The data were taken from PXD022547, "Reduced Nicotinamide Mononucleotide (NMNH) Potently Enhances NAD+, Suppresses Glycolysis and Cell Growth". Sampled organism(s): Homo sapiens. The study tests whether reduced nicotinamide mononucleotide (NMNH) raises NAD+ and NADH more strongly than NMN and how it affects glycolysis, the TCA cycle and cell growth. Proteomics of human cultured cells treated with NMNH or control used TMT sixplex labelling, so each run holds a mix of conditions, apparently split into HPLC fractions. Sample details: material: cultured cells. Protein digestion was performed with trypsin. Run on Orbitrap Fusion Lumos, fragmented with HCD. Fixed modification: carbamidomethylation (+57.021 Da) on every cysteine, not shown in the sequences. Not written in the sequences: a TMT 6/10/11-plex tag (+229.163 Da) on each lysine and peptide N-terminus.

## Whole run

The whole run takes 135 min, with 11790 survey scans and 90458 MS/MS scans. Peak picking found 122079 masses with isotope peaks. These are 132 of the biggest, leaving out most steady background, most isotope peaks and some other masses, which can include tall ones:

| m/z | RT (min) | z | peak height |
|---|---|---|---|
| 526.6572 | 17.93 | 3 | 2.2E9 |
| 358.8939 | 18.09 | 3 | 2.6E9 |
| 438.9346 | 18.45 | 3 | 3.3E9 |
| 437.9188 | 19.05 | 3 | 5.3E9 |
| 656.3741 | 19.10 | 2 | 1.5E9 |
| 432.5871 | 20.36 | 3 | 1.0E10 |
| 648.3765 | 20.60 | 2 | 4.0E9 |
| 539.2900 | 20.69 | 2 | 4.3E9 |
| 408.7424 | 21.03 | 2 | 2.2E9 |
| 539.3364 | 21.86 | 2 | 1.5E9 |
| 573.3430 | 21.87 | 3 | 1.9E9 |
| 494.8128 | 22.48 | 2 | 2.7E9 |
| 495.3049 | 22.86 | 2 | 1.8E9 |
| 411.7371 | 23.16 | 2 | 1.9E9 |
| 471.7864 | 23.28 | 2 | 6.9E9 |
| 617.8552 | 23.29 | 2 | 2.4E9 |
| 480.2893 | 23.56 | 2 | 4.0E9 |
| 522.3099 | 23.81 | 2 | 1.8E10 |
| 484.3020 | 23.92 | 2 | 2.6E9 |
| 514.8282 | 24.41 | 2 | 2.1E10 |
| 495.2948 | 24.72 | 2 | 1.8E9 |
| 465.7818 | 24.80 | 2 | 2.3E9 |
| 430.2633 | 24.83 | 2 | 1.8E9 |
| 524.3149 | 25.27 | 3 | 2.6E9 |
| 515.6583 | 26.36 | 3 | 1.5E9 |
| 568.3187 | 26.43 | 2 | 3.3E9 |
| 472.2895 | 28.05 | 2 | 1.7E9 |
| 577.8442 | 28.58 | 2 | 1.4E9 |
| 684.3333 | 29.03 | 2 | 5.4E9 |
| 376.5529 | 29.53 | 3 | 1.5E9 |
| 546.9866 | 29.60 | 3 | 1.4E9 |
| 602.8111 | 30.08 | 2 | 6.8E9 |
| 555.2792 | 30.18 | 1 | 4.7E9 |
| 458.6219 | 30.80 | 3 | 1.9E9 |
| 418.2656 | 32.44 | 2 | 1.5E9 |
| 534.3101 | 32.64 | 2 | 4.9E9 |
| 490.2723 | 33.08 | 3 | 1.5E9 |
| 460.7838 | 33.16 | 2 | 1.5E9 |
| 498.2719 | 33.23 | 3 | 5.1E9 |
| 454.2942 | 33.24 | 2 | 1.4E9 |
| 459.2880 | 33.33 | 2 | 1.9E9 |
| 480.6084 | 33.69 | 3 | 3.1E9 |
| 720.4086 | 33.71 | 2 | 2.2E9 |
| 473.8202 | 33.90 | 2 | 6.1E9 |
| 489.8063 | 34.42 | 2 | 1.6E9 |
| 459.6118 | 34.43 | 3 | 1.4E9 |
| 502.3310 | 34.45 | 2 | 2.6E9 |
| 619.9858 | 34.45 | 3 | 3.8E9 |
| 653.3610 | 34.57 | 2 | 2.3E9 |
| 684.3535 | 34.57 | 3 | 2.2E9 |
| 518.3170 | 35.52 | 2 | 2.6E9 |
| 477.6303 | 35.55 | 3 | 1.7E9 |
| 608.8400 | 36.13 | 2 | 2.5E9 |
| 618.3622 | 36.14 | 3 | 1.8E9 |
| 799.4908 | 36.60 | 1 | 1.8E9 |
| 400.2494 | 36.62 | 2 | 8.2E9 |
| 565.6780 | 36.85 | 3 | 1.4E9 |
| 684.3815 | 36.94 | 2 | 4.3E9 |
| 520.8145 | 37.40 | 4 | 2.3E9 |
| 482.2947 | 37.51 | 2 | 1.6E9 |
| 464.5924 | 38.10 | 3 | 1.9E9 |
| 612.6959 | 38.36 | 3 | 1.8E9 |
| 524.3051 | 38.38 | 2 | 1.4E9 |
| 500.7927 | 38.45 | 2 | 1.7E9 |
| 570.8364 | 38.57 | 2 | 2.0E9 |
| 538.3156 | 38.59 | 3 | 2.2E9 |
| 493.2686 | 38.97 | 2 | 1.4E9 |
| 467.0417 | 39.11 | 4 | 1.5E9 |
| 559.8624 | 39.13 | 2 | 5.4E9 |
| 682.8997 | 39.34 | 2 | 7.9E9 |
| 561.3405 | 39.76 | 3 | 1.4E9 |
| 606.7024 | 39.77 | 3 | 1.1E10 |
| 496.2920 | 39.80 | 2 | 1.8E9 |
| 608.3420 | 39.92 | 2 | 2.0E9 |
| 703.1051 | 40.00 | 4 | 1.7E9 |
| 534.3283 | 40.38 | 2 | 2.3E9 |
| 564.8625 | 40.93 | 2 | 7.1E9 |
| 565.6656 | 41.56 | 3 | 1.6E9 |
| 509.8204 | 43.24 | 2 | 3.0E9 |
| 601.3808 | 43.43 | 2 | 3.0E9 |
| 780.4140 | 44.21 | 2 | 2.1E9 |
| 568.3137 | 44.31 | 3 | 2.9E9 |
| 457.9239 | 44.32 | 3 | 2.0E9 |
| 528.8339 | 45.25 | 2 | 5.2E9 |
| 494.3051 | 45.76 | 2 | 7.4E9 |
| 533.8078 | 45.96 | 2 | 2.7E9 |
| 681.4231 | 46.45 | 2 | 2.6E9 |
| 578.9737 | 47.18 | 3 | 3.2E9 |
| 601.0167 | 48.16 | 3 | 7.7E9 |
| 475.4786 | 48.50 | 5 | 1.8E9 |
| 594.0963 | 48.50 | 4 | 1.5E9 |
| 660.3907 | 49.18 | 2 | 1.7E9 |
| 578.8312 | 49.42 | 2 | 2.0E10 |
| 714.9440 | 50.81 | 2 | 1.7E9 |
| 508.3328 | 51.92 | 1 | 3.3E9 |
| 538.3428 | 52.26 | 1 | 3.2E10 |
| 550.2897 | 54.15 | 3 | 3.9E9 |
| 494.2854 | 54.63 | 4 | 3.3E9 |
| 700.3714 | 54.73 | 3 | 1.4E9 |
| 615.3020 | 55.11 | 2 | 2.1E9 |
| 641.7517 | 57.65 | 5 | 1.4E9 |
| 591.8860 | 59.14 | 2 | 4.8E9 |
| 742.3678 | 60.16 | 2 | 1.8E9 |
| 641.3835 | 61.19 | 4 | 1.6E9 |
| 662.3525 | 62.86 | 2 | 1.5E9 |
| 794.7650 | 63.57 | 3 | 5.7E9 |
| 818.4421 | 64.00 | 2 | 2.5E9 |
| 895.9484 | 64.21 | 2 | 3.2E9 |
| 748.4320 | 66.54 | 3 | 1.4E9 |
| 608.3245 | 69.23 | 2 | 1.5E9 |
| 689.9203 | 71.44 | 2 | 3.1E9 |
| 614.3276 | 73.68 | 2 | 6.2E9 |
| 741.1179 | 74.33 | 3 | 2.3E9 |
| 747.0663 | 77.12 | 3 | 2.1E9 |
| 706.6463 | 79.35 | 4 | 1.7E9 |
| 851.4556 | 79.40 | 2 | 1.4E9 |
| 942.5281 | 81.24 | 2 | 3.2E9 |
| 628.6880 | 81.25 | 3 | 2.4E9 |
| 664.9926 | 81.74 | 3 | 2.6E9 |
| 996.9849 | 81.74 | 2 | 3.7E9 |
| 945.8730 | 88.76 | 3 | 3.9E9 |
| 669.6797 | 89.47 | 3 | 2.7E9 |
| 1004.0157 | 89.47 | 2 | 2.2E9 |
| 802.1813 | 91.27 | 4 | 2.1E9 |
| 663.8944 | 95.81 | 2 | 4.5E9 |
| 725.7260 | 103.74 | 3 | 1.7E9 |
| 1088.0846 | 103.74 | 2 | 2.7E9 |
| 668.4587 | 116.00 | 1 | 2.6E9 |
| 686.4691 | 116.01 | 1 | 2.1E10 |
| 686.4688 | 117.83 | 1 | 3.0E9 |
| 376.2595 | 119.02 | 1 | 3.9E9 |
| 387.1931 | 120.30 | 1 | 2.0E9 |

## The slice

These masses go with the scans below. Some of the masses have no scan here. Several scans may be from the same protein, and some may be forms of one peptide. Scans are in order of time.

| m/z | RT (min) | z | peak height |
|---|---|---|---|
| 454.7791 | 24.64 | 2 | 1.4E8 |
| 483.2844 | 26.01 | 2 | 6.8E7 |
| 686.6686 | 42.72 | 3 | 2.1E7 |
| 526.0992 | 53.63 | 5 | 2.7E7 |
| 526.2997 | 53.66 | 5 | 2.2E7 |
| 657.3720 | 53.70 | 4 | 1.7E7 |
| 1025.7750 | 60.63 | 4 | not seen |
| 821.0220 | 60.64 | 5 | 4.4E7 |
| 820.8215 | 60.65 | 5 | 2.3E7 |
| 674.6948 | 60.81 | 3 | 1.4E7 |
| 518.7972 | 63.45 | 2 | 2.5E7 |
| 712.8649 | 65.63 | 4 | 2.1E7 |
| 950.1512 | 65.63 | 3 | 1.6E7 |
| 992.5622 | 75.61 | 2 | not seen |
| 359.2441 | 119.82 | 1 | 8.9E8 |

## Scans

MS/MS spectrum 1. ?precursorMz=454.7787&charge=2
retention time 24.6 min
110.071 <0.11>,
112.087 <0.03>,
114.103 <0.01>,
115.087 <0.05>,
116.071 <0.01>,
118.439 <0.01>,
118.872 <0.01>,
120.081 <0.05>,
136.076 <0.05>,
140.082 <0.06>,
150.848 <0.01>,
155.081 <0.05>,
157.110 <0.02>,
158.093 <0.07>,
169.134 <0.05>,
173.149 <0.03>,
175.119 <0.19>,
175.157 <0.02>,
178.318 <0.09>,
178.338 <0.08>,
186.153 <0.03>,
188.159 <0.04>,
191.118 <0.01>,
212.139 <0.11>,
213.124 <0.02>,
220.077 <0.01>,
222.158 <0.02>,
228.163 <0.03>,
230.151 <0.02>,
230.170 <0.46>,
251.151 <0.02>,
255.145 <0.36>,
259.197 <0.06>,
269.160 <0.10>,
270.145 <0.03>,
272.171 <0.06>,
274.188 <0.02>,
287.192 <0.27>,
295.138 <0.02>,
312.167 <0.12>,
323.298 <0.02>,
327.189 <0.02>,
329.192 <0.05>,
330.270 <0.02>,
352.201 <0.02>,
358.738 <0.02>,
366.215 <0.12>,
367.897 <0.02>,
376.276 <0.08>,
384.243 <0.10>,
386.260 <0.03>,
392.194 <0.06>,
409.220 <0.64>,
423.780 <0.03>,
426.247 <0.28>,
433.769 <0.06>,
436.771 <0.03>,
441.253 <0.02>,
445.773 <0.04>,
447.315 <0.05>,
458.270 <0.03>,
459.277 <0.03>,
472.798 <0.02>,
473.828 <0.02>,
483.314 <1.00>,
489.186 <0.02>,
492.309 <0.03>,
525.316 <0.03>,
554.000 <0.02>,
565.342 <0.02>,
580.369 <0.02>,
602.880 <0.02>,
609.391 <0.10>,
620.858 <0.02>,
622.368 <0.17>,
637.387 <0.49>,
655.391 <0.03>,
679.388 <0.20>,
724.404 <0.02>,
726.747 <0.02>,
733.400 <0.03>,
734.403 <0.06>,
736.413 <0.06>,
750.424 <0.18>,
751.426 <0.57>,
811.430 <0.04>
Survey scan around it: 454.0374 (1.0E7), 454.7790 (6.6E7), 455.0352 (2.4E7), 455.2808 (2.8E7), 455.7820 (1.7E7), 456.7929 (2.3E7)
Rank 1: GPVPGPR
Confidence in the match: firm
From: Cleavage stimulation factor subunit 2 (CSTF2, P33240)
Assignments: {"imm. R-NH3": 112.087, "int. PG": 155.081, "y1-H2O+": 157.110, "y1-NH3+": 158.093, "y1+": 175.119, "tag ion": 230.170, "y2-NH3+": 255.145, "a1+": 259.197, "y2+": 272.171, "b1+": 287.192, "y3-NH3+": 312.167, "y3+": 329.192, "b2+": 384.243, "y4-NH3+": 409.220, "y4+": 426.247, "prec-H2O++": 445.773, "b3+": 483.314, "y5+": 525.316, "b4+": 580.369, "a5+": 609.391, "y6+": 622.368, "b5+": 637.387}

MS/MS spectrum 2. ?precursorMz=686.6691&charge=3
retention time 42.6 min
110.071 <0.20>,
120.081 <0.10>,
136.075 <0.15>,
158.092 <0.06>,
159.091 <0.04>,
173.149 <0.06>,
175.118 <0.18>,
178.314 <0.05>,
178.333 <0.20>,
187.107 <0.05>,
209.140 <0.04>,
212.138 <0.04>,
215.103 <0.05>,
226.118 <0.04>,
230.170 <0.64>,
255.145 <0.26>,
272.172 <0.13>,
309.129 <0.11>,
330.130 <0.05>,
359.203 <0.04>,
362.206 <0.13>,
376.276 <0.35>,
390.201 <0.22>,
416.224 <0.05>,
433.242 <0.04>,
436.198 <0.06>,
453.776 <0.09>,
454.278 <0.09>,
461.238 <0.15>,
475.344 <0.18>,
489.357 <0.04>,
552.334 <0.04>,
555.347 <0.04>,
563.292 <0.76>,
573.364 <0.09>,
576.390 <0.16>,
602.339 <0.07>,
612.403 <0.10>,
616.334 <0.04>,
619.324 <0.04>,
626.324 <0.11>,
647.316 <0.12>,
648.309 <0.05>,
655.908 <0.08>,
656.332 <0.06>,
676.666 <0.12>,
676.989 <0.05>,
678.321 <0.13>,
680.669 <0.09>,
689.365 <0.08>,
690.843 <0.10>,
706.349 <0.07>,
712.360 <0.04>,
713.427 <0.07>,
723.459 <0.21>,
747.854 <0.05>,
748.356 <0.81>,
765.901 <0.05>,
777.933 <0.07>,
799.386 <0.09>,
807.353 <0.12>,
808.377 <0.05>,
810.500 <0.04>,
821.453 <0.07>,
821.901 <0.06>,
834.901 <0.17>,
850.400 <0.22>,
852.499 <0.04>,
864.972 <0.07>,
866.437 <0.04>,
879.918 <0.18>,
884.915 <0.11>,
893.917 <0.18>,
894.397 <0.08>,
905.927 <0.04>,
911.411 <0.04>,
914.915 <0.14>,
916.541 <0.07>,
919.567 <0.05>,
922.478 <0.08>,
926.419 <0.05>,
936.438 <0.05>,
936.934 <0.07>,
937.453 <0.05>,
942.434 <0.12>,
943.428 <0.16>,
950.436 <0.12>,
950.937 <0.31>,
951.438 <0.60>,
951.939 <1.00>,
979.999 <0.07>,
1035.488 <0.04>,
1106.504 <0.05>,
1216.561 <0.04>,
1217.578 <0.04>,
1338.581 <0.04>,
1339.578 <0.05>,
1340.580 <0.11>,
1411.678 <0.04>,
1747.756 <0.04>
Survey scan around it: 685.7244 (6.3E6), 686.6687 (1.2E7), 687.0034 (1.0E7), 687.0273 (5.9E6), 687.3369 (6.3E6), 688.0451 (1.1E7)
Rank 1: CAWCSKEDFGSPR
Confidence in the match: firm
From: Integrin beta-5 (ITGB5, P18084)
Assignments: {"imm. F": 120.081, "y1-NH3+": 158.092, "imm. W": 159.091, "y1+": 175.118, "tag ion": 230.170, "y2-NH3+": 255.145, "y2+": 272.172, "y3+": 359.203, "a1+": 362.206, "b1+": 390.201, "y4+": 416.224, "a2+": 433.242, "b2+": 461.238, "y5+": 563.292, "a3+": 619.324, "b6++": 626.324, "b3+": 647.316, "y6+": 678.321, "prec-H2O+++": 680.669, "int. SKED": 689.365, "b7++": 690.843, "y10++": 706.349, "b8++": 748.356, "y11++": 799.386, "b4+": 807.353, "b9++": 821.901, "y12++": 834.901, "b10++": 850.400, "b11-H2O++": 884.915, "b11++": 893.917, "b12++": 942.434, "y10+": 1411.678}

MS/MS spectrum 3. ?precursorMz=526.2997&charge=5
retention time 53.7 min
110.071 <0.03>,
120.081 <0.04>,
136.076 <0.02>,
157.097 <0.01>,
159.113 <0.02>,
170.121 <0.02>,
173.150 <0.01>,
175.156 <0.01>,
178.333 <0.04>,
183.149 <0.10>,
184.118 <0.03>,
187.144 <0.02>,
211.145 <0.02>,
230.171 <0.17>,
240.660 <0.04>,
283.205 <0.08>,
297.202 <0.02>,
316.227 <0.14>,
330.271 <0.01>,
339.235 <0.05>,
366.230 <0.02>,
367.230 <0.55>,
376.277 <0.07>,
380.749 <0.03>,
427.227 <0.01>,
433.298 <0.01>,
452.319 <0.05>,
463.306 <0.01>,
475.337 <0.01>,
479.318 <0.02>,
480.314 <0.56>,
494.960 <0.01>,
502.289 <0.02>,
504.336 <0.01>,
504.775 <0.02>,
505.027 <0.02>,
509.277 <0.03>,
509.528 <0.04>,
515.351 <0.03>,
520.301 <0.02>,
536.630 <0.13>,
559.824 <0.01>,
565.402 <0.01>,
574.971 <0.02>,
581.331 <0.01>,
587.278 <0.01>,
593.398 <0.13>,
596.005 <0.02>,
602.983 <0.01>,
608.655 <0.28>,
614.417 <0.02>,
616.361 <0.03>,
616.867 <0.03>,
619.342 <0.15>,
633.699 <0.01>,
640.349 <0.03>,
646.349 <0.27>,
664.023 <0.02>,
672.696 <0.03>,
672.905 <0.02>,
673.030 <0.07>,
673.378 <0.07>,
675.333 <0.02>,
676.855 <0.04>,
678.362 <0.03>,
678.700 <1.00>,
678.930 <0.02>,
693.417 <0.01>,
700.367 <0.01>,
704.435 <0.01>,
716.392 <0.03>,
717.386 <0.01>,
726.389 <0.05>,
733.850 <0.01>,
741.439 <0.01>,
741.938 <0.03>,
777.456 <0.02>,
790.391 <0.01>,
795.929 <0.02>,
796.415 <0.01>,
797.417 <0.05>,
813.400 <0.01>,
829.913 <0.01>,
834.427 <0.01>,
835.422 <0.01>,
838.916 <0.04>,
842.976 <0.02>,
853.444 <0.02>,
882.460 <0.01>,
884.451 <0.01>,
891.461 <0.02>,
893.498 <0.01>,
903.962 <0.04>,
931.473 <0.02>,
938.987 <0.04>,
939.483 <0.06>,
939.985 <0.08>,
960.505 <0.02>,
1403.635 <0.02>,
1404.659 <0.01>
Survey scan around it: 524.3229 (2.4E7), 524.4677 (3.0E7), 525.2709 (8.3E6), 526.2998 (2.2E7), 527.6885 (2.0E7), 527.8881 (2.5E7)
Rank 1: HLLPLTDRVDSFNEEVRK with an M+1 precursor
Confidence in the match: firm
From: Integrin beta-5 (ITGB5, P18084)
Assignments: {"imm. H": 110.071, "imm. F": 120.081, "int. LP-CO": 183.149, "b1++": 184.118, "int. LP": 211.145, "tag ion": 230.171, "b2++": 240.660, "b3++": 297.202, "y3++": 316.227, "a1+": 339.235, "b1+": 367.230, "y1+": 376.277, "y4++": 380.749, "a2+": 452.319, "b2+": 480.314, "y6++": 502.289, "y2-NH3+": 515.351, "y11+++": 536.630, "a3+": 565.402, "y12+++": 574.971, "b3+": 593.398, "y13+++": 608.655, "y3-NH3+": 614.417, "y8++": 619.342, "y14+++": 646.349, "y9++": 676.855, "y15+++": 678.700, "y16+++": 716.392, "y10-H2O++": 717.386, "y10++": 726.389, "y11-NH3++": 795.929, "y12-NH3++": 853.444, "y13-NH3++": 903.962, "y14-NH3++": 960.505}

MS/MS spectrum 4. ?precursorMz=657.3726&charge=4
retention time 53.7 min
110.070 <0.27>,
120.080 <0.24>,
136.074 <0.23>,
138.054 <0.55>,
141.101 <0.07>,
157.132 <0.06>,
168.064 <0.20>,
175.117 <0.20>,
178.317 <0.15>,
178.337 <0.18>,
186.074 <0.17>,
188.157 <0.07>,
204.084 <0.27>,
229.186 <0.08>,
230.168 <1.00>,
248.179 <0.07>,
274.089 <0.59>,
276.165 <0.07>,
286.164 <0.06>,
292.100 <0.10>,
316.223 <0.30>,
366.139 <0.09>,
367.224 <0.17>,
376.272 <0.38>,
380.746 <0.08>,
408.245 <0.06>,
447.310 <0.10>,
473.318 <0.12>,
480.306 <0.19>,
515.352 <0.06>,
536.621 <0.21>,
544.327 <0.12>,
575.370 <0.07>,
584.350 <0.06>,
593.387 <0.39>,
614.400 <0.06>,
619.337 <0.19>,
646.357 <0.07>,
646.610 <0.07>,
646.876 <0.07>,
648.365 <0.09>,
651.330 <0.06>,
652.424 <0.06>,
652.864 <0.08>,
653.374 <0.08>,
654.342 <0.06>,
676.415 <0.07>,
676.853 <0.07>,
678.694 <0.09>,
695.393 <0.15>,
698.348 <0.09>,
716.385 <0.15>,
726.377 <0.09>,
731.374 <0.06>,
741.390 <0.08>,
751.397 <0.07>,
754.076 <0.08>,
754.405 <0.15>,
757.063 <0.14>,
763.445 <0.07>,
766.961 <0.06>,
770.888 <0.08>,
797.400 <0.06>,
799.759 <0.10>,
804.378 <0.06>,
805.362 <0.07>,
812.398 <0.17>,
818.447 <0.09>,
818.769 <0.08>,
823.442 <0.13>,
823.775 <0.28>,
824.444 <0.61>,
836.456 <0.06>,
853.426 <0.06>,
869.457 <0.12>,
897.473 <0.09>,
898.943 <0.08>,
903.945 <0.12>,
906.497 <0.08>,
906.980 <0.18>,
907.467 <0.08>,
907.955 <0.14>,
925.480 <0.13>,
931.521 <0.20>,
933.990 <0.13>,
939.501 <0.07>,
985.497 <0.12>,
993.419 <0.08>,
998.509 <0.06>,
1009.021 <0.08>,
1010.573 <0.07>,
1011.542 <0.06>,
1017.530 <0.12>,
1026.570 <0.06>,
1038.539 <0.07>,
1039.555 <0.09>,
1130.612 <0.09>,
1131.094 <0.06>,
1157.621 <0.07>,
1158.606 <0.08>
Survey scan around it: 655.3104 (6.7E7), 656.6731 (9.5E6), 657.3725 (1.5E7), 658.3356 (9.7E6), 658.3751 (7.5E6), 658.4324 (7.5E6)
Rank 1: HLLPLTDRVDSFNEEVRK
Confidence in the match: firm
From: Integrin beta-5 (ITGB5, P18084)
Assignments: {"imm. H": 110.070, "imm. F": 120.080, "tag ion": 230.168, "y3++": 316.223, "b1+": 367.224, "y1+": 376.272, "y4++": 380.746, "b2+": 480.306, "y2-NH3+": 515.352, "y11+++": 536.621, "b3-H2O+": 575.370, "b3+": 593.387, "y3-NH3+": 614.400, "y8++": 619.337, "prec-H2O++++": 652.864, "y9++": 676.853, "y15+++": 678.694, "b10++": 695.393, "y16+++": 716.385, "y10++": 726.377, "y17+++": 754.076, "y17+++ iso1": 754.405, "y12-NH3++": 853.426, "b13++": 869.457, "y13-NH3++": 903.945, "b14-NH3++": 925.480, "b14++": 933.990, "b15++": 998.509, "y15-NH3++": 1009.021, "y15++": 1017.530, "y17++": 1130.612}

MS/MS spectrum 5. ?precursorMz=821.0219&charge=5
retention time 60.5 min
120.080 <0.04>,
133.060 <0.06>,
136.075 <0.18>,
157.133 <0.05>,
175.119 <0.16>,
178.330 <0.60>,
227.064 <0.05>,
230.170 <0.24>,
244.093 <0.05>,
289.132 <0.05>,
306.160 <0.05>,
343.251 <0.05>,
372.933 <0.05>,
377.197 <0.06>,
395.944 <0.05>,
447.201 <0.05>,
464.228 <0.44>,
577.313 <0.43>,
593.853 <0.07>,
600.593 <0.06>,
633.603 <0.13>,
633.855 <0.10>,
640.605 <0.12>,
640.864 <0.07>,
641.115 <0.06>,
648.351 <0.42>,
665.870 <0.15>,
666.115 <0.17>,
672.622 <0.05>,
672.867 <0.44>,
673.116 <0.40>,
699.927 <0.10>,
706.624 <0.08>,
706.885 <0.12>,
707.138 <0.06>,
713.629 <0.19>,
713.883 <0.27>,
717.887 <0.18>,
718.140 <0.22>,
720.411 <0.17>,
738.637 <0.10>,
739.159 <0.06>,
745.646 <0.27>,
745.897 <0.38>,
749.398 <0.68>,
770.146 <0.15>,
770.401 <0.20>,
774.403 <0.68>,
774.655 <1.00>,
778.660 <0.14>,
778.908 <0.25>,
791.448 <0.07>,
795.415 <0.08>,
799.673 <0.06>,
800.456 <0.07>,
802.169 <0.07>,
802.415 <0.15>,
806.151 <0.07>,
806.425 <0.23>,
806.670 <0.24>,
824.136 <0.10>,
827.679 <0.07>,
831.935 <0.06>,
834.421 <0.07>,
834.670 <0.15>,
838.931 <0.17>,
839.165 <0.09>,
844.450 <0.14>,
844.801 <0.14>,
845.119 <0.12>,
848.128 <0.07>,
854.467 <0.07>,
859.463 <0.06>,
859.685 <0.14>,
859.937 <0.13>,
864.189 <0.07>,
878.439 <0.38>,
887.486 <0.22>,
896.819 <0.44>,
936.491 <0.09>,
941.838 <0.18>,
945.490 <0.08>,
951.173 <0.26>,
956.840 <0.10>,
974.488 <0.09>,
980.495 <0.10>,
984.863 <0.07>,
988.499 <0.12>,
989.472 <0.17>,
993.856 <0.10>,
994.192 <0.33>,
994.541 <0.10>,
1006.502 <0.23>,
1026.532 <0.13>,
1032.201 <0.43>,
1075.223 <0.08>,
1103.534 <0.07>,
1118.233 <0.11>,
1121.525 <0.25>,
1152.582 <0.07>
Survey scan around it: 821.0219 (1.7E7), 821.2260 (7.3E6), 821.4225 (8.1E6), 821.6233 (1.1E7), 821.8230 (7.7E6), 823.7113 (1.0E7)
Rank 1: LVYDRETGKPKGYGFCEYQDQETALSAMR with an M+1 precursor
Confidence in the match: firm
From: Cleavage stimulation factor subunit 2 (CSTF2, P33240) (or a close relative)
Assignments: {"imm. F": 120.080, "imm. Y": 136.075, "y1+": 175.119, "tag ion": 230.170, "y2-NH3+": 289.132, "y2+": 306.160, "b1+": 343.251, "y3+": 377.197, "y4-NH3+": 447.201, "y4+": 464.228, "y5+": 577.313, "y6+": 648.351, "b4+": 720.411, "y7+": 749.398, "b15+++": 800.456, "y8+": 878.439, "b17+++": 896.819, "b18+++": 951.173, "y9-NH3+": 989.472, "b19+++": 993.856, "b19+++ iso1": 994.192, "y9+": 1006.502, "b20+++": 1032.201, "y10+": 1121.525}

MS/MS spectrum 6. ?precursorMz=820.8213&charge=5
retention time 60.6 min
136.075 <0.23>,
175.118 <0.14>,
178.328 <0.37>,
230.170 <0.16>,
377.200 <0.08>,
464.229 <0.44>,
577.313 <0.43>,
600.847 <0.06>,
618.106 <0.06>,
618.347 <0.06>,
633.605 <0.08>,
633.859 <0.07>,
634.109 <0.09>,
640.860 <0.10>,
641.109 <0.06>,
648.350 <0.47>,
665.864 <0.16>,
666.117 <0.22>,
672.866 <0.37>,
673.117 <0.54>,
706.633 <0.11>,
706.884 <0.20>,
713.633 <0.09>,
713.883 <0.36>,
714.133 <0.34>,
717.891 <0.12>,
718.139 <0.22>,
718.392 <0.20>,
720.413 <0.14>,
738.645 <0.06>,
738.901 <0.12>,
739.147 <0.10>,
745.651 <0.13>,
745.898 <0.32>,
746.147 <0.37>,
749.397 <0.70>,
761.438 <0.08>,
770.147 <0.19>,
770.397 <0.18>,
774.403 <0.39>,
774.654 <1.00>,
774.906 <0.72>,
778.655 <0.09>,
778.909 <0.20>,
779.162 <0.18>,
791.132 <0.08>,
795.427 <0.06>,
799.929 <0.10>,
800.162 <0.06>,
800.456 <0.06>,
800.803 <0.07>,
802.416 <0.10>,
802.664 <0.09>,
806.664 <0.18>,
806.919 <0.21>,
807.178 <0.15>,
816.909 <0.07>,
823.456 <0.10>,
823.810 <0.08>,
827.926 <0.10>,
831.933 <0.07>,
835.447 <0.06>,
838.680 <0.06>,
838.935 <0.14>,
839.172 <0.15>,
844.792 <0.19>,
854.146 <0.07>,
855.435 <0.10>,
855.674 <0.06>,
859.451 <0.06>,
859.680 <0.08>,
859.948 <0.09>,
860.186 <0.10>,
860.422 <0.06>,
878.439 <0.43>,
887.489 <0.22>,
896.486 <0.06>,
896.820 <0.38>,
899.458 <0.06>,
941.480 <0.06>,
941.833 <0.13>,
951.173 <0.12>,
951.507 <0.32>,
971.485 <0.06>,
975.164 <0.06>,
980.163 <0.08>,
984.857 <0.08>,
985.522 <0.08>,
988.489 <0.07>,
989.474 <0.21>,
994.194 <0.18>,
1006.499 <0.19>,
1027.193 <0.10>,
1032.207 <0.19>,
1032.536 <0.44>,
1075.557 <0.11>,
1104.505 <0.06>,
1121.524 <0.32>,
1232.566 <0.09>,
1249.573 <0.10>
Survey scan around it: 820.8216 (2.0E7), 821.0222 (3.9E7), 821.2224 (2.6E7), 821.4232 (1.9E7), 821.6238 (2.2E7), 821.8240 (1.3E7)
Rank 1: LVYDRETGKPKGYGFCEYQDQETALSAMR
Confidence in the match: firm
From: Cleavage stimulation factor subunit 2 (CSTF2, P33240) (or a close relative)
Assignments: {"imm. Y": 136.075, "y1+": 175.118, "tag ion": 230.170, "y3+": 377.200, "y4+": 464.229, "y5+": 577.313, "y6+": 648.350, "b4+": 720.413, "y7+": 749.397, "b15+++": 800.456, "y8-H2O+": 860.422, "y8+": 878.439, "b17+++": 896.820, "b18+++": 951.173, "b18+++ iso1": 951.507, "y9-H2O+": 988.489, "y9-NH3+": 989.474, "y9+": 1006.499, "b20+++": 1032.207, "b20+++ iso1": 1032.536, "y10-NH3+": 1104.505, "y10+": 1121.524, "y11-NH3+": 1232.566}

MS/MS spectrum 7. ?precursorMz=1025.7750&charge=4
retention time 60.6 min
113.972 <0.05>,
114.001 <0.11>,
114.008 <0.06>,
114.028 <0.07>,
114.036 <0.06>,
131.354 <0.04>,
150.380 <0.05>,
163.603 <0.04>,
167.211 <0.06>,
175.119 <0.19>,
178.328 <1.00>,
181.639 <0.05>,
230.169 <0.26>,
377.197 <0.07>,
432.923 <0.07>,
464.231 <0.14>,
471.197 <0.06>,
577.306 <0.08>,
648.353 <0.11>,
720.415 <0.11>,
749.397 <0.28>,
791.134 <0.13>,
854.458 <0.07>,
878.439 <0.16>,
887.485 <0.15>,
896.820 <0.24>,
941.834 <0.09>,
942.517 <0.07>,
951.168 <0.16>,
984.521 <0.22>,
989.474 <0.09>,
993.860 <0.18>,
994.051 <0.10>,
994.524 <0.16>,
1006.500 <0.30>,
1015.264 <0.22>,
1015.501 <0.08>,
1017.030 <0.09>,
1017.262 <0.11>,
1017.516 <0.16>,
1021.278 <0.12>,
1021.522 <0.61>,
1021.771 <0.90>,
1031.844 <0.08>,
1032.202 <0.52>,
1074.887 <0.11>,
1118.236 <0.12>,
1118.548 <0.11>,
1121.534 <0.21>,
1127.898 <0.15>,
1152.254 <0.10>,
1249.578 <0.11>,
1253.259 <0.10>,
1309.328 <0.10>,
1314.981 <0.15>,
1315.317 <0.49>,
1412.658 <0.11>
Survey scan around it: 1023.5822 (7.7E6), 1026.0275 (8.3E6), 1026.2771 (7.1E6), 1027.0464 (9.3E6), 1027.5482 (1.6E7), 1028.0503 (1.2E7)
Same neutral mass as scan 6, in a different charge state and at about the same time. Shared peaks include scan 6's y3+, y4+, y5+, y6+, y7+, y8+, y9+ and y10+.
Rank 1: LVYDRETGKPKGYGFCEYQDQETALSAMR
Confidence in the match: good
From: Cleavage stimulation factor subunit 2 (CSTF2, P33240) (or a close relative)
Assignments: {"y1+": 175.119, "tag ion": 230.169, "y3+": 377.197, "y4+": 464.231, "y5+": 577.306, "y6+": 648.353, "b4+": 720.415, "y7+": 749.397, "y8+": 878.439, "b17+++": 896.820, "b18+++": 951.168, "y9-NH3+": 989.474, "b19+++": 993.860, "y9+": 1006.500, "prec-H2O++++": 1021.278, "prec-NH3++++": 1021.522, "prec-NH3++++ iso1": 1021.771, "b20+++": 1032.202, "b21+++": 1074.887, "y10+": 1121.534, "y11+": 1249.578, "b28+++": 1309.328, "y12+": 1412.658}

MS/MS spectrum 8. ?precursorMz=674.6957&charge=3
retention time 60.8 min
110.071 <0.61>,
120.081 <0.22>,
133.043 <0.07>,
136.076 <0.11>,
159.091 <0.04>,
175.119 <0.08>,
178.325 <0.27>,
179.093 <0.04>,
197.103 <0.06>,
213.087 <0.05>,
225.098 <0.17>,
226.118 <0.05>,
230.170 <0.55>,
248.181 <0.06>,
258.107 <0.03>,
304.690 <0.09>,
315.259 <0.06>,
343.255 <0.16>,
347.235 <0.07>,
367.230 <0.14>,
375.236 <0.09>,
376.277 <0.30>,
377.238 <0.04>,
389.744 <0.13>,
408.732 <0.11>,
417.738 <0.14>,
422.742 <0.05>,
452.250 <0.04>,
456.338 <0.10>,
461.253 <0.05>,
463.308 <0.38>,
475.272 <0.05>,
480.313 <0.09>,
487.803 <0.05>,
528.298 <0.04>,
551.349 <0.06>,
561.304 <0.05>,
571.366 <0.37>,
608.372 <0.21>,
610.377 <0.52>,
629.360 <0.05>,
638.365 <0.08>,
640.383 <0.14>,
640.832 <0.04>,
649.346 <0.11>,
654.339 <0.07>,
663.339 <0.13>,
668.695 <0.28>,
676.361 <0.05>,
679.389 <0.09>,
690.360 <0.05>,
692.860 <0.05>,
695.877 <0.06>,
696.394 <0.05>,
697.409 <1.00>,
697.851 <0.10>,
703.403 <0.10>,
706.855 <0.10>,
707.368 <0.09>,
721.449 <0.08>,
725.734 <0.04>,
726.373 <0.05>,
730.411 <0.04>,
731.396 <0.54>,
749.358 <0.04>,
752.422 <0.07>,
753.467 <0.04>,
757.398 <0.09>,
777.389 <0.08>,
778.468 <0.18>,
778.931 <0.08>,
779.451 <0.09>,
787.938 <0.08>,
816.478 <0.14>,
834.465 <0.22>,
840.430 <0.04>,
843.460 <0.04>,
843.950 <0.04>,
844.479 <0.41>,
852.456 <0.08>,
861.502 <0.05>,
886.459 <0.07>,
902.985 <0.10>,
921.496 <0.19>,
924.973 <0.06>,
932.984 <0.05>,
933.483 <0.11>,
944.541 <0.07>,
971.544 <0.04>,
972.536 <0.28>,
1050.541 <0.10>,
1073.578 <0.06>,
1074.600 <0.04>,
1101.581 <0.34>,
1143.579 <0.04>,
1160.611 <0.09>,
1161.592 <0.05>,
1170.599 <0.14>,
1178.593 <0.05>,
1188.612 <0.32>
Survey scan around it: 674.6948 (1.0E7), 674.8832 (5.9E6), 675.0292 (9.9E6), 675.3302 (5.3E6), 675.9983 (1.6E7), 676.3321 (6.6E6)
Rank 1: LLDCLQESHSFSK
Confidence in the match: firm
From: Brefeldin A-inhibited guanine nucleotide-exchange protein 2 (ARFGEF2, Q9Y6D5)
Assignments: {"imm. H": 110.071, "imm. F": 120.081, "imm. C(cam)": 133.043, "int. SH-CO": 197.103, "int. SH": 225.098, "tag ion": 230.170, "int. QE": 258.107, "a1+": 315.259, "b1+": 343.255, "y1+": 376.277, "y5-H2O++": 408.732, "y5++": 417.738, "y6-H2O++": 452.250, "b2+": 456.338, "y6++": 461.253, "y2+": 463.308, "b3+": 571.366, "y3+": 610.377, "b9-H2O++": 654.339, "b9++": 663.339, "prec-H2O+++": 668.695, "y4+": 697.409, "b10-H2O++": 697.851, "a4+": 703.403, "b10++": 706.855, "b4+": 731.396, "y5+": 834.465, "b5+": 844.479, "y6+": 921.496, "a6+": 944.541, "b6+": 972.536, "y7+": 1050.541, "b7+": 1101.581, "a8+": 1160.611, "b8-H2O+": 1170.599, "y8+": 1178.593, "b8+": 1188.612}

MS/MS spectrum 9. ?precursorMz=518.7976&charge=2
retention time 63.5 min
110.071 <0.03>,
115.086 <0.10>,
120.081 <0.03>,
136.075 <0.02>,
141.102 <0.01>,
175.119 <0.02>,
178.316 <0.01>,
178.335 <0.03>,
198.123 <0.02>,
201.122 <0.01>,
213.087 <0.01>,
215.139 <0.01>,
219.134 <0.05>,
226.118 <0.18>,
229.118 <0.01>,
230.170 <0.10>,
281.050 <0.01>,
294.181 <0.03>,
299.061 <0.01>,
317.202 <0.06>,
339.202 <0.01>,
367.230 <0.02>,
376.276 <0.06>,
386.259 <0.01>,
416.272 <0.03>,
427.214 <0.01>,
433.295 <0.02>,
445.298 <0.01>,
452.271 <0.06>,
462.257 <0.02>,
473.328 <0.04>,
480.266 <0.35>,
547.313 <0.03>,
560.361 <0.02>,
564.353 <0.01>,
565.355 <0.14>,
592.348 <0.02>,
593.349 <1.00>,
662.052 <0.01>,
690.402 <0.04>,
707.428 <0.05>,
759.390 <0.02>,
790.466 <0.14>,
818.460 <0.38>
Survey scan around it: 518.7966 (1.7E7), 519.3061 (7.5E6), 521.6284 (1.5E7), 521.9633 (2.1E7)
Rank 1: SYLPQIS
Confidence in the match: good
From: MYG1 exonuclease (MYG1, Q9HB07)
Assignments: {"imm. Y": 136.075, "int. PQ-CO": 198.123, "y2-H2O+": 201.122, "y2+": 219.134, "int. PQ": 226.118, "tag ion": 230.170, "b1+": 317.202, "int. LPQ": 339.202, "y4-NH3+": 427.214, "a2+": 452.271, "b2-H2O+": 462.257, "b2+": 480.266, "a3+": 565.355, "b3+": 593.349, "b4+": 690.402, "a5+": 790.466, "b5+": 818.460}

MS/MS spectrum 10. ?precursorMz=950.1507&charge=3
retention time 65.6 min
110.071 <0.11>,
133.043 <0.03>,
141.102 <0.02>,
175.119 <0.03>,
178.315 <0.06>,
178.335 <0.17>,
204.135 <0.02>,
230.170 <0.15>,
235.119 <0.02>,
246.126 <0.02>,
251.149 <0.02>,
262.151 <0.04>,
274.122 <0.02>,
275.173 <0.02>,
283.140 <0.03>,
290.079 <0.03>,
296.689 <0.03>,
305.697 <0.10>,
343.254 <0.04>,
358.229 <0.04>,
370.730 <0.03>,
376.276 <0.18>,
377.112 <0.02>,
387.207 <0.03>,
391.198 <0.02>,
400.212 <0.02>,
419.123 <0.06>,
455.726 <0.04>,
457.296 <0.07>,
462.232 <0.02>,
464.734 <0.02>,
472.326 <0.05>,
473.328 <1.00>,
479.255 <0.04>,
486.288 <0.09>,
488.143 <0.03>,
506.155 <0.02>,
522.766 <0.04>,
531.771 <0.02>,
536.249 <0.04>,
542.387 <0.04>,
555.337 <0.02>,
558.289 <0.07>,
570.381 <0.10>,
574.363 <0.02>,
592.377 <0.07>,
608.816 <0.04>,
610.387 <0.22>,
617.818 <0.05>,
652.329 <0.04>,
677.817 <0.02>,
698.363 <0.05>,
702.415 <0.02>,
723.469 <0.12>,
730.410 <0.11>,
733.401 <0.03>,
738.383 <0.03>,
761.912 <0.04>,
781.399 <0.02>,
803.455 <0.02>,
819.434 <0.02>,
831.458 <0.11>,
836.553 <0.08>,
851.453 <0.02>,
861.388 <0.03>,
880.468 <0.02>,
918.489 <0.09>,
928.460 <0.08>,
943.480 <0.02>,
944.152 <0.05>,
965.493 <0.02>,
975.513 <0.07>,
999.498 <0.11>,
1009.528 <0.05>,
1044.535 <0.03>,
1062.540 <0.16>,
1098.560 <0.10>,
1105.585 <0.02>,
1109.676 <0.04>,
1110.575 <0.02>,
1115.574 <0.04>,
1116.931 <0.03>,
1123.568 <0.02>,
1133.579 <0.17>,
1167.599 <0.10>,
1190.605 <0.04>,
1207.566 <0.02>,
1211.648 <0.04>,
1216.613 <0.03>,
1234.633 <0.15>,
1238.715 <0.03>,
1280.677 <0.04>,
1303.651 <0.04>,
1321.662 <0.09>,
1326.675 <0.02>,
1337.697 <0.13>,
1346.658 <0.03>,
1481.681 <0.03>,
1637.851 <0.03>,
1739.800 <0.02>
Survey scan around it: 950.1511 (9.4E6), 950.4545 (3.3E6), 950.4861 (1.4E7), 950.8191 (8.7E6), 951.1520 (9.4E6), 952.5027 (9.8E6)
Rank 1: LNICTSGSATSCEECLLIHPK
Confidence in the match: firm
From: Integrin beta-5 (ITGB5, P18084)
Assignments: {"imm. H": 110.071, "imm. C(cam)": 133.043, "tag ion": 230.170, "int. HP": 235.119, "int. IC-CO": 246.126, "int. IH": 251.149, "int. IC": 274.122, "int. CE": 290.079, "y3++": 305.697, "b1+": 343.254, "y1+": 376.276, "int. SCE": 377.112, "int. CLL": 387.207, "int. CEE": 419.123, "b2+": 457.296, "y2+": 473.328, "int. SCEE": 506.155, "a3+": 542.387, "y7++": 555.337, "b3+": 570.381, "y3-H2O+": 592.377, "y3+": 610.387, "a4+": 702.415, "y4+": 723.469, "b4+": 730.410, "b5+": 831.458, "y5+": 836.553, "b6+": 918.489, "y14-H2O++": 928.460, "prec-H2O+++": 944.152, "b7+": 975.513, "b8-H2O+": 1044.535, "b8+": 1062.540, "a9+": 1105.585, "y7+": 1109.676, "b9-H2O+": 1115.574, "b9+": 1133.579, "b10-H2O+": 1216.613, "b10+": 1234.633, "y8+": 1238.715, "b11-H2O+": 1303.651, "b11+": 1321.662, "b12+": 1481.681}

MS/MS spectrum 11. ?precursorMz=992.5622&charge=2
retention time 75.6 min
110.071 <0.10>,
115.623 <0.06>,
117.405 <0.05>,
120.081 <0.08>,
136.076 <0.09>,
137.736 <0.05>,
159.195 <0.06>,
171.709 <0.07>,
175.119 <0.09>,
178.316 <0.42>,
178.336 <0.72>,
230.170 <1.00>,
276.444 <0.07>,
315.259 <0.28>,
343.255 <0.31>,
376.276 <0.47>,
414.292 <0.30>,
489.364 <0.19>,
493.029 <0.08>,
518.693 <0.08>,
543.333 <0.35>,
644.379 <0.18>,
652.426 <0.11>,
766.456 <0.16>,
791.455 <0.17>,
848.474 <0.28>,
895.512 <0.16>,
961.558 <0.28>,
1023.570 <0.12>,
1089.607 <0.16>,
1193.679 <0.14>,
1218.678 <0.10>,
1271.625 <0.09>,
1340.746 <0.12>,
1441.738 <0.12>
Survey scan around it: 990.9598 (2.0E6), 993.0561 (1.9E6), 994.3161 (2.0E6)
Rank 1: IAETFGLQENYIK
Confidence in the match: firm
From: NEDD8 ultimate buster 1 (NUB1, Q9Y5A7)
Assignments: {"imm. F": 120.081, "imm. Y": 136.076, "tag ion": 230.170, "a1+": 315.259, "b1+": 343.255, "y1+": 376.276, "b2+": 414.292, "y2+": 489.364, "b3+": 543.333, "b4+": 644.379, "y3+": 652.426, "b5+": 791.455, "b6+": 848.474, "y5+": 895.512, "b7+": 961.558, "y6+": 1023.570, "b8+": 1089.607, "y8+": 1193.679, "y9+": 1340.746}

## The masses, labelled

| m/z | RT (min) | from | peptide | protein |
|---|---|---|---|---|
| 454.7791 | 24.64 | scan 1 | GPVPGPR | CSTF2 |
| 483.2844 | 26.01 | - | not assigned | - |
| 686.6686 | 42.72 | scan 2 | CAWCSKEDFGSPR | ITGB5 |
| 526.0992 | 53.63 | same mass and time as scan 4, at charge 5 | HLLPLTDRVDSFNEEVRK | ITGB5 |
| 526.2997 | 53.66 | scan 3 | HLLPLTDRVDSFNEEVRK with an M+1 precursor | ITGB5 |
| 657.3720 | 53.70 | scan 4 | HLLPLTDRVDSFNEEVRK | ITGB5 |
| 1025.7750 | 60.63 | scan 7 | LVYDRETGKPKGYGFCEYQDQETALSAMR | CSTF2 (or a close relative) |
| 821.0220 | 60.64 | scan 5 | LVYDRETGKPKGYGFCEYQDQETALSAMR with an M+1 precursor | CSTF2 (or a close relative) |
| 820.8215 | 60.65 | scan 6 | LVYDRETGKPKGYGFCEYQDQETALSAMR | CSTF2 (or a close relative) |
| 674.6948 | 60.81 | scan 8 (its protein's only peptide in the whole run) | LLDCLQESHSFSK | ARFGEF2 (rests on one peptide) |
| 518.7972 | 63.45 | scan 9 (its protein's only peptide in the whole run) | SYLPQIS | MYG1 (rests on one peptide) |
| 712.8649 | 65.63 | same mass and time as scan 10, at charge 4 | LNICTSGSATSCEECLLIHPK | ITGB5 |
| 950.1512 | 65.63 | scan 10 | LNICTSGSATSCEECLLIHPK | ITGB5 |
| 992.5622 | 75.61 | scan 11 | IAETFGLQENYIK | NUB1 |
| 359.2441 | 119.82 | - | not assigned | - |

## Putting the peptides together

- Scans 1, 5, 6 and 7: 2 peptides of Cleavage stimulation factor subunit 2 (CSTF2, P33240). These scans cover residues 47-75 and 469-475 of its 577 residues. 1 of the peptides could also come from a close relative.
- Scans 2, 3, 4 and 10: 3 peptides of Integrin beta-5 (ITGB5, P18084). These scans cover residues 25-58 and 219-236 of its 799 residues.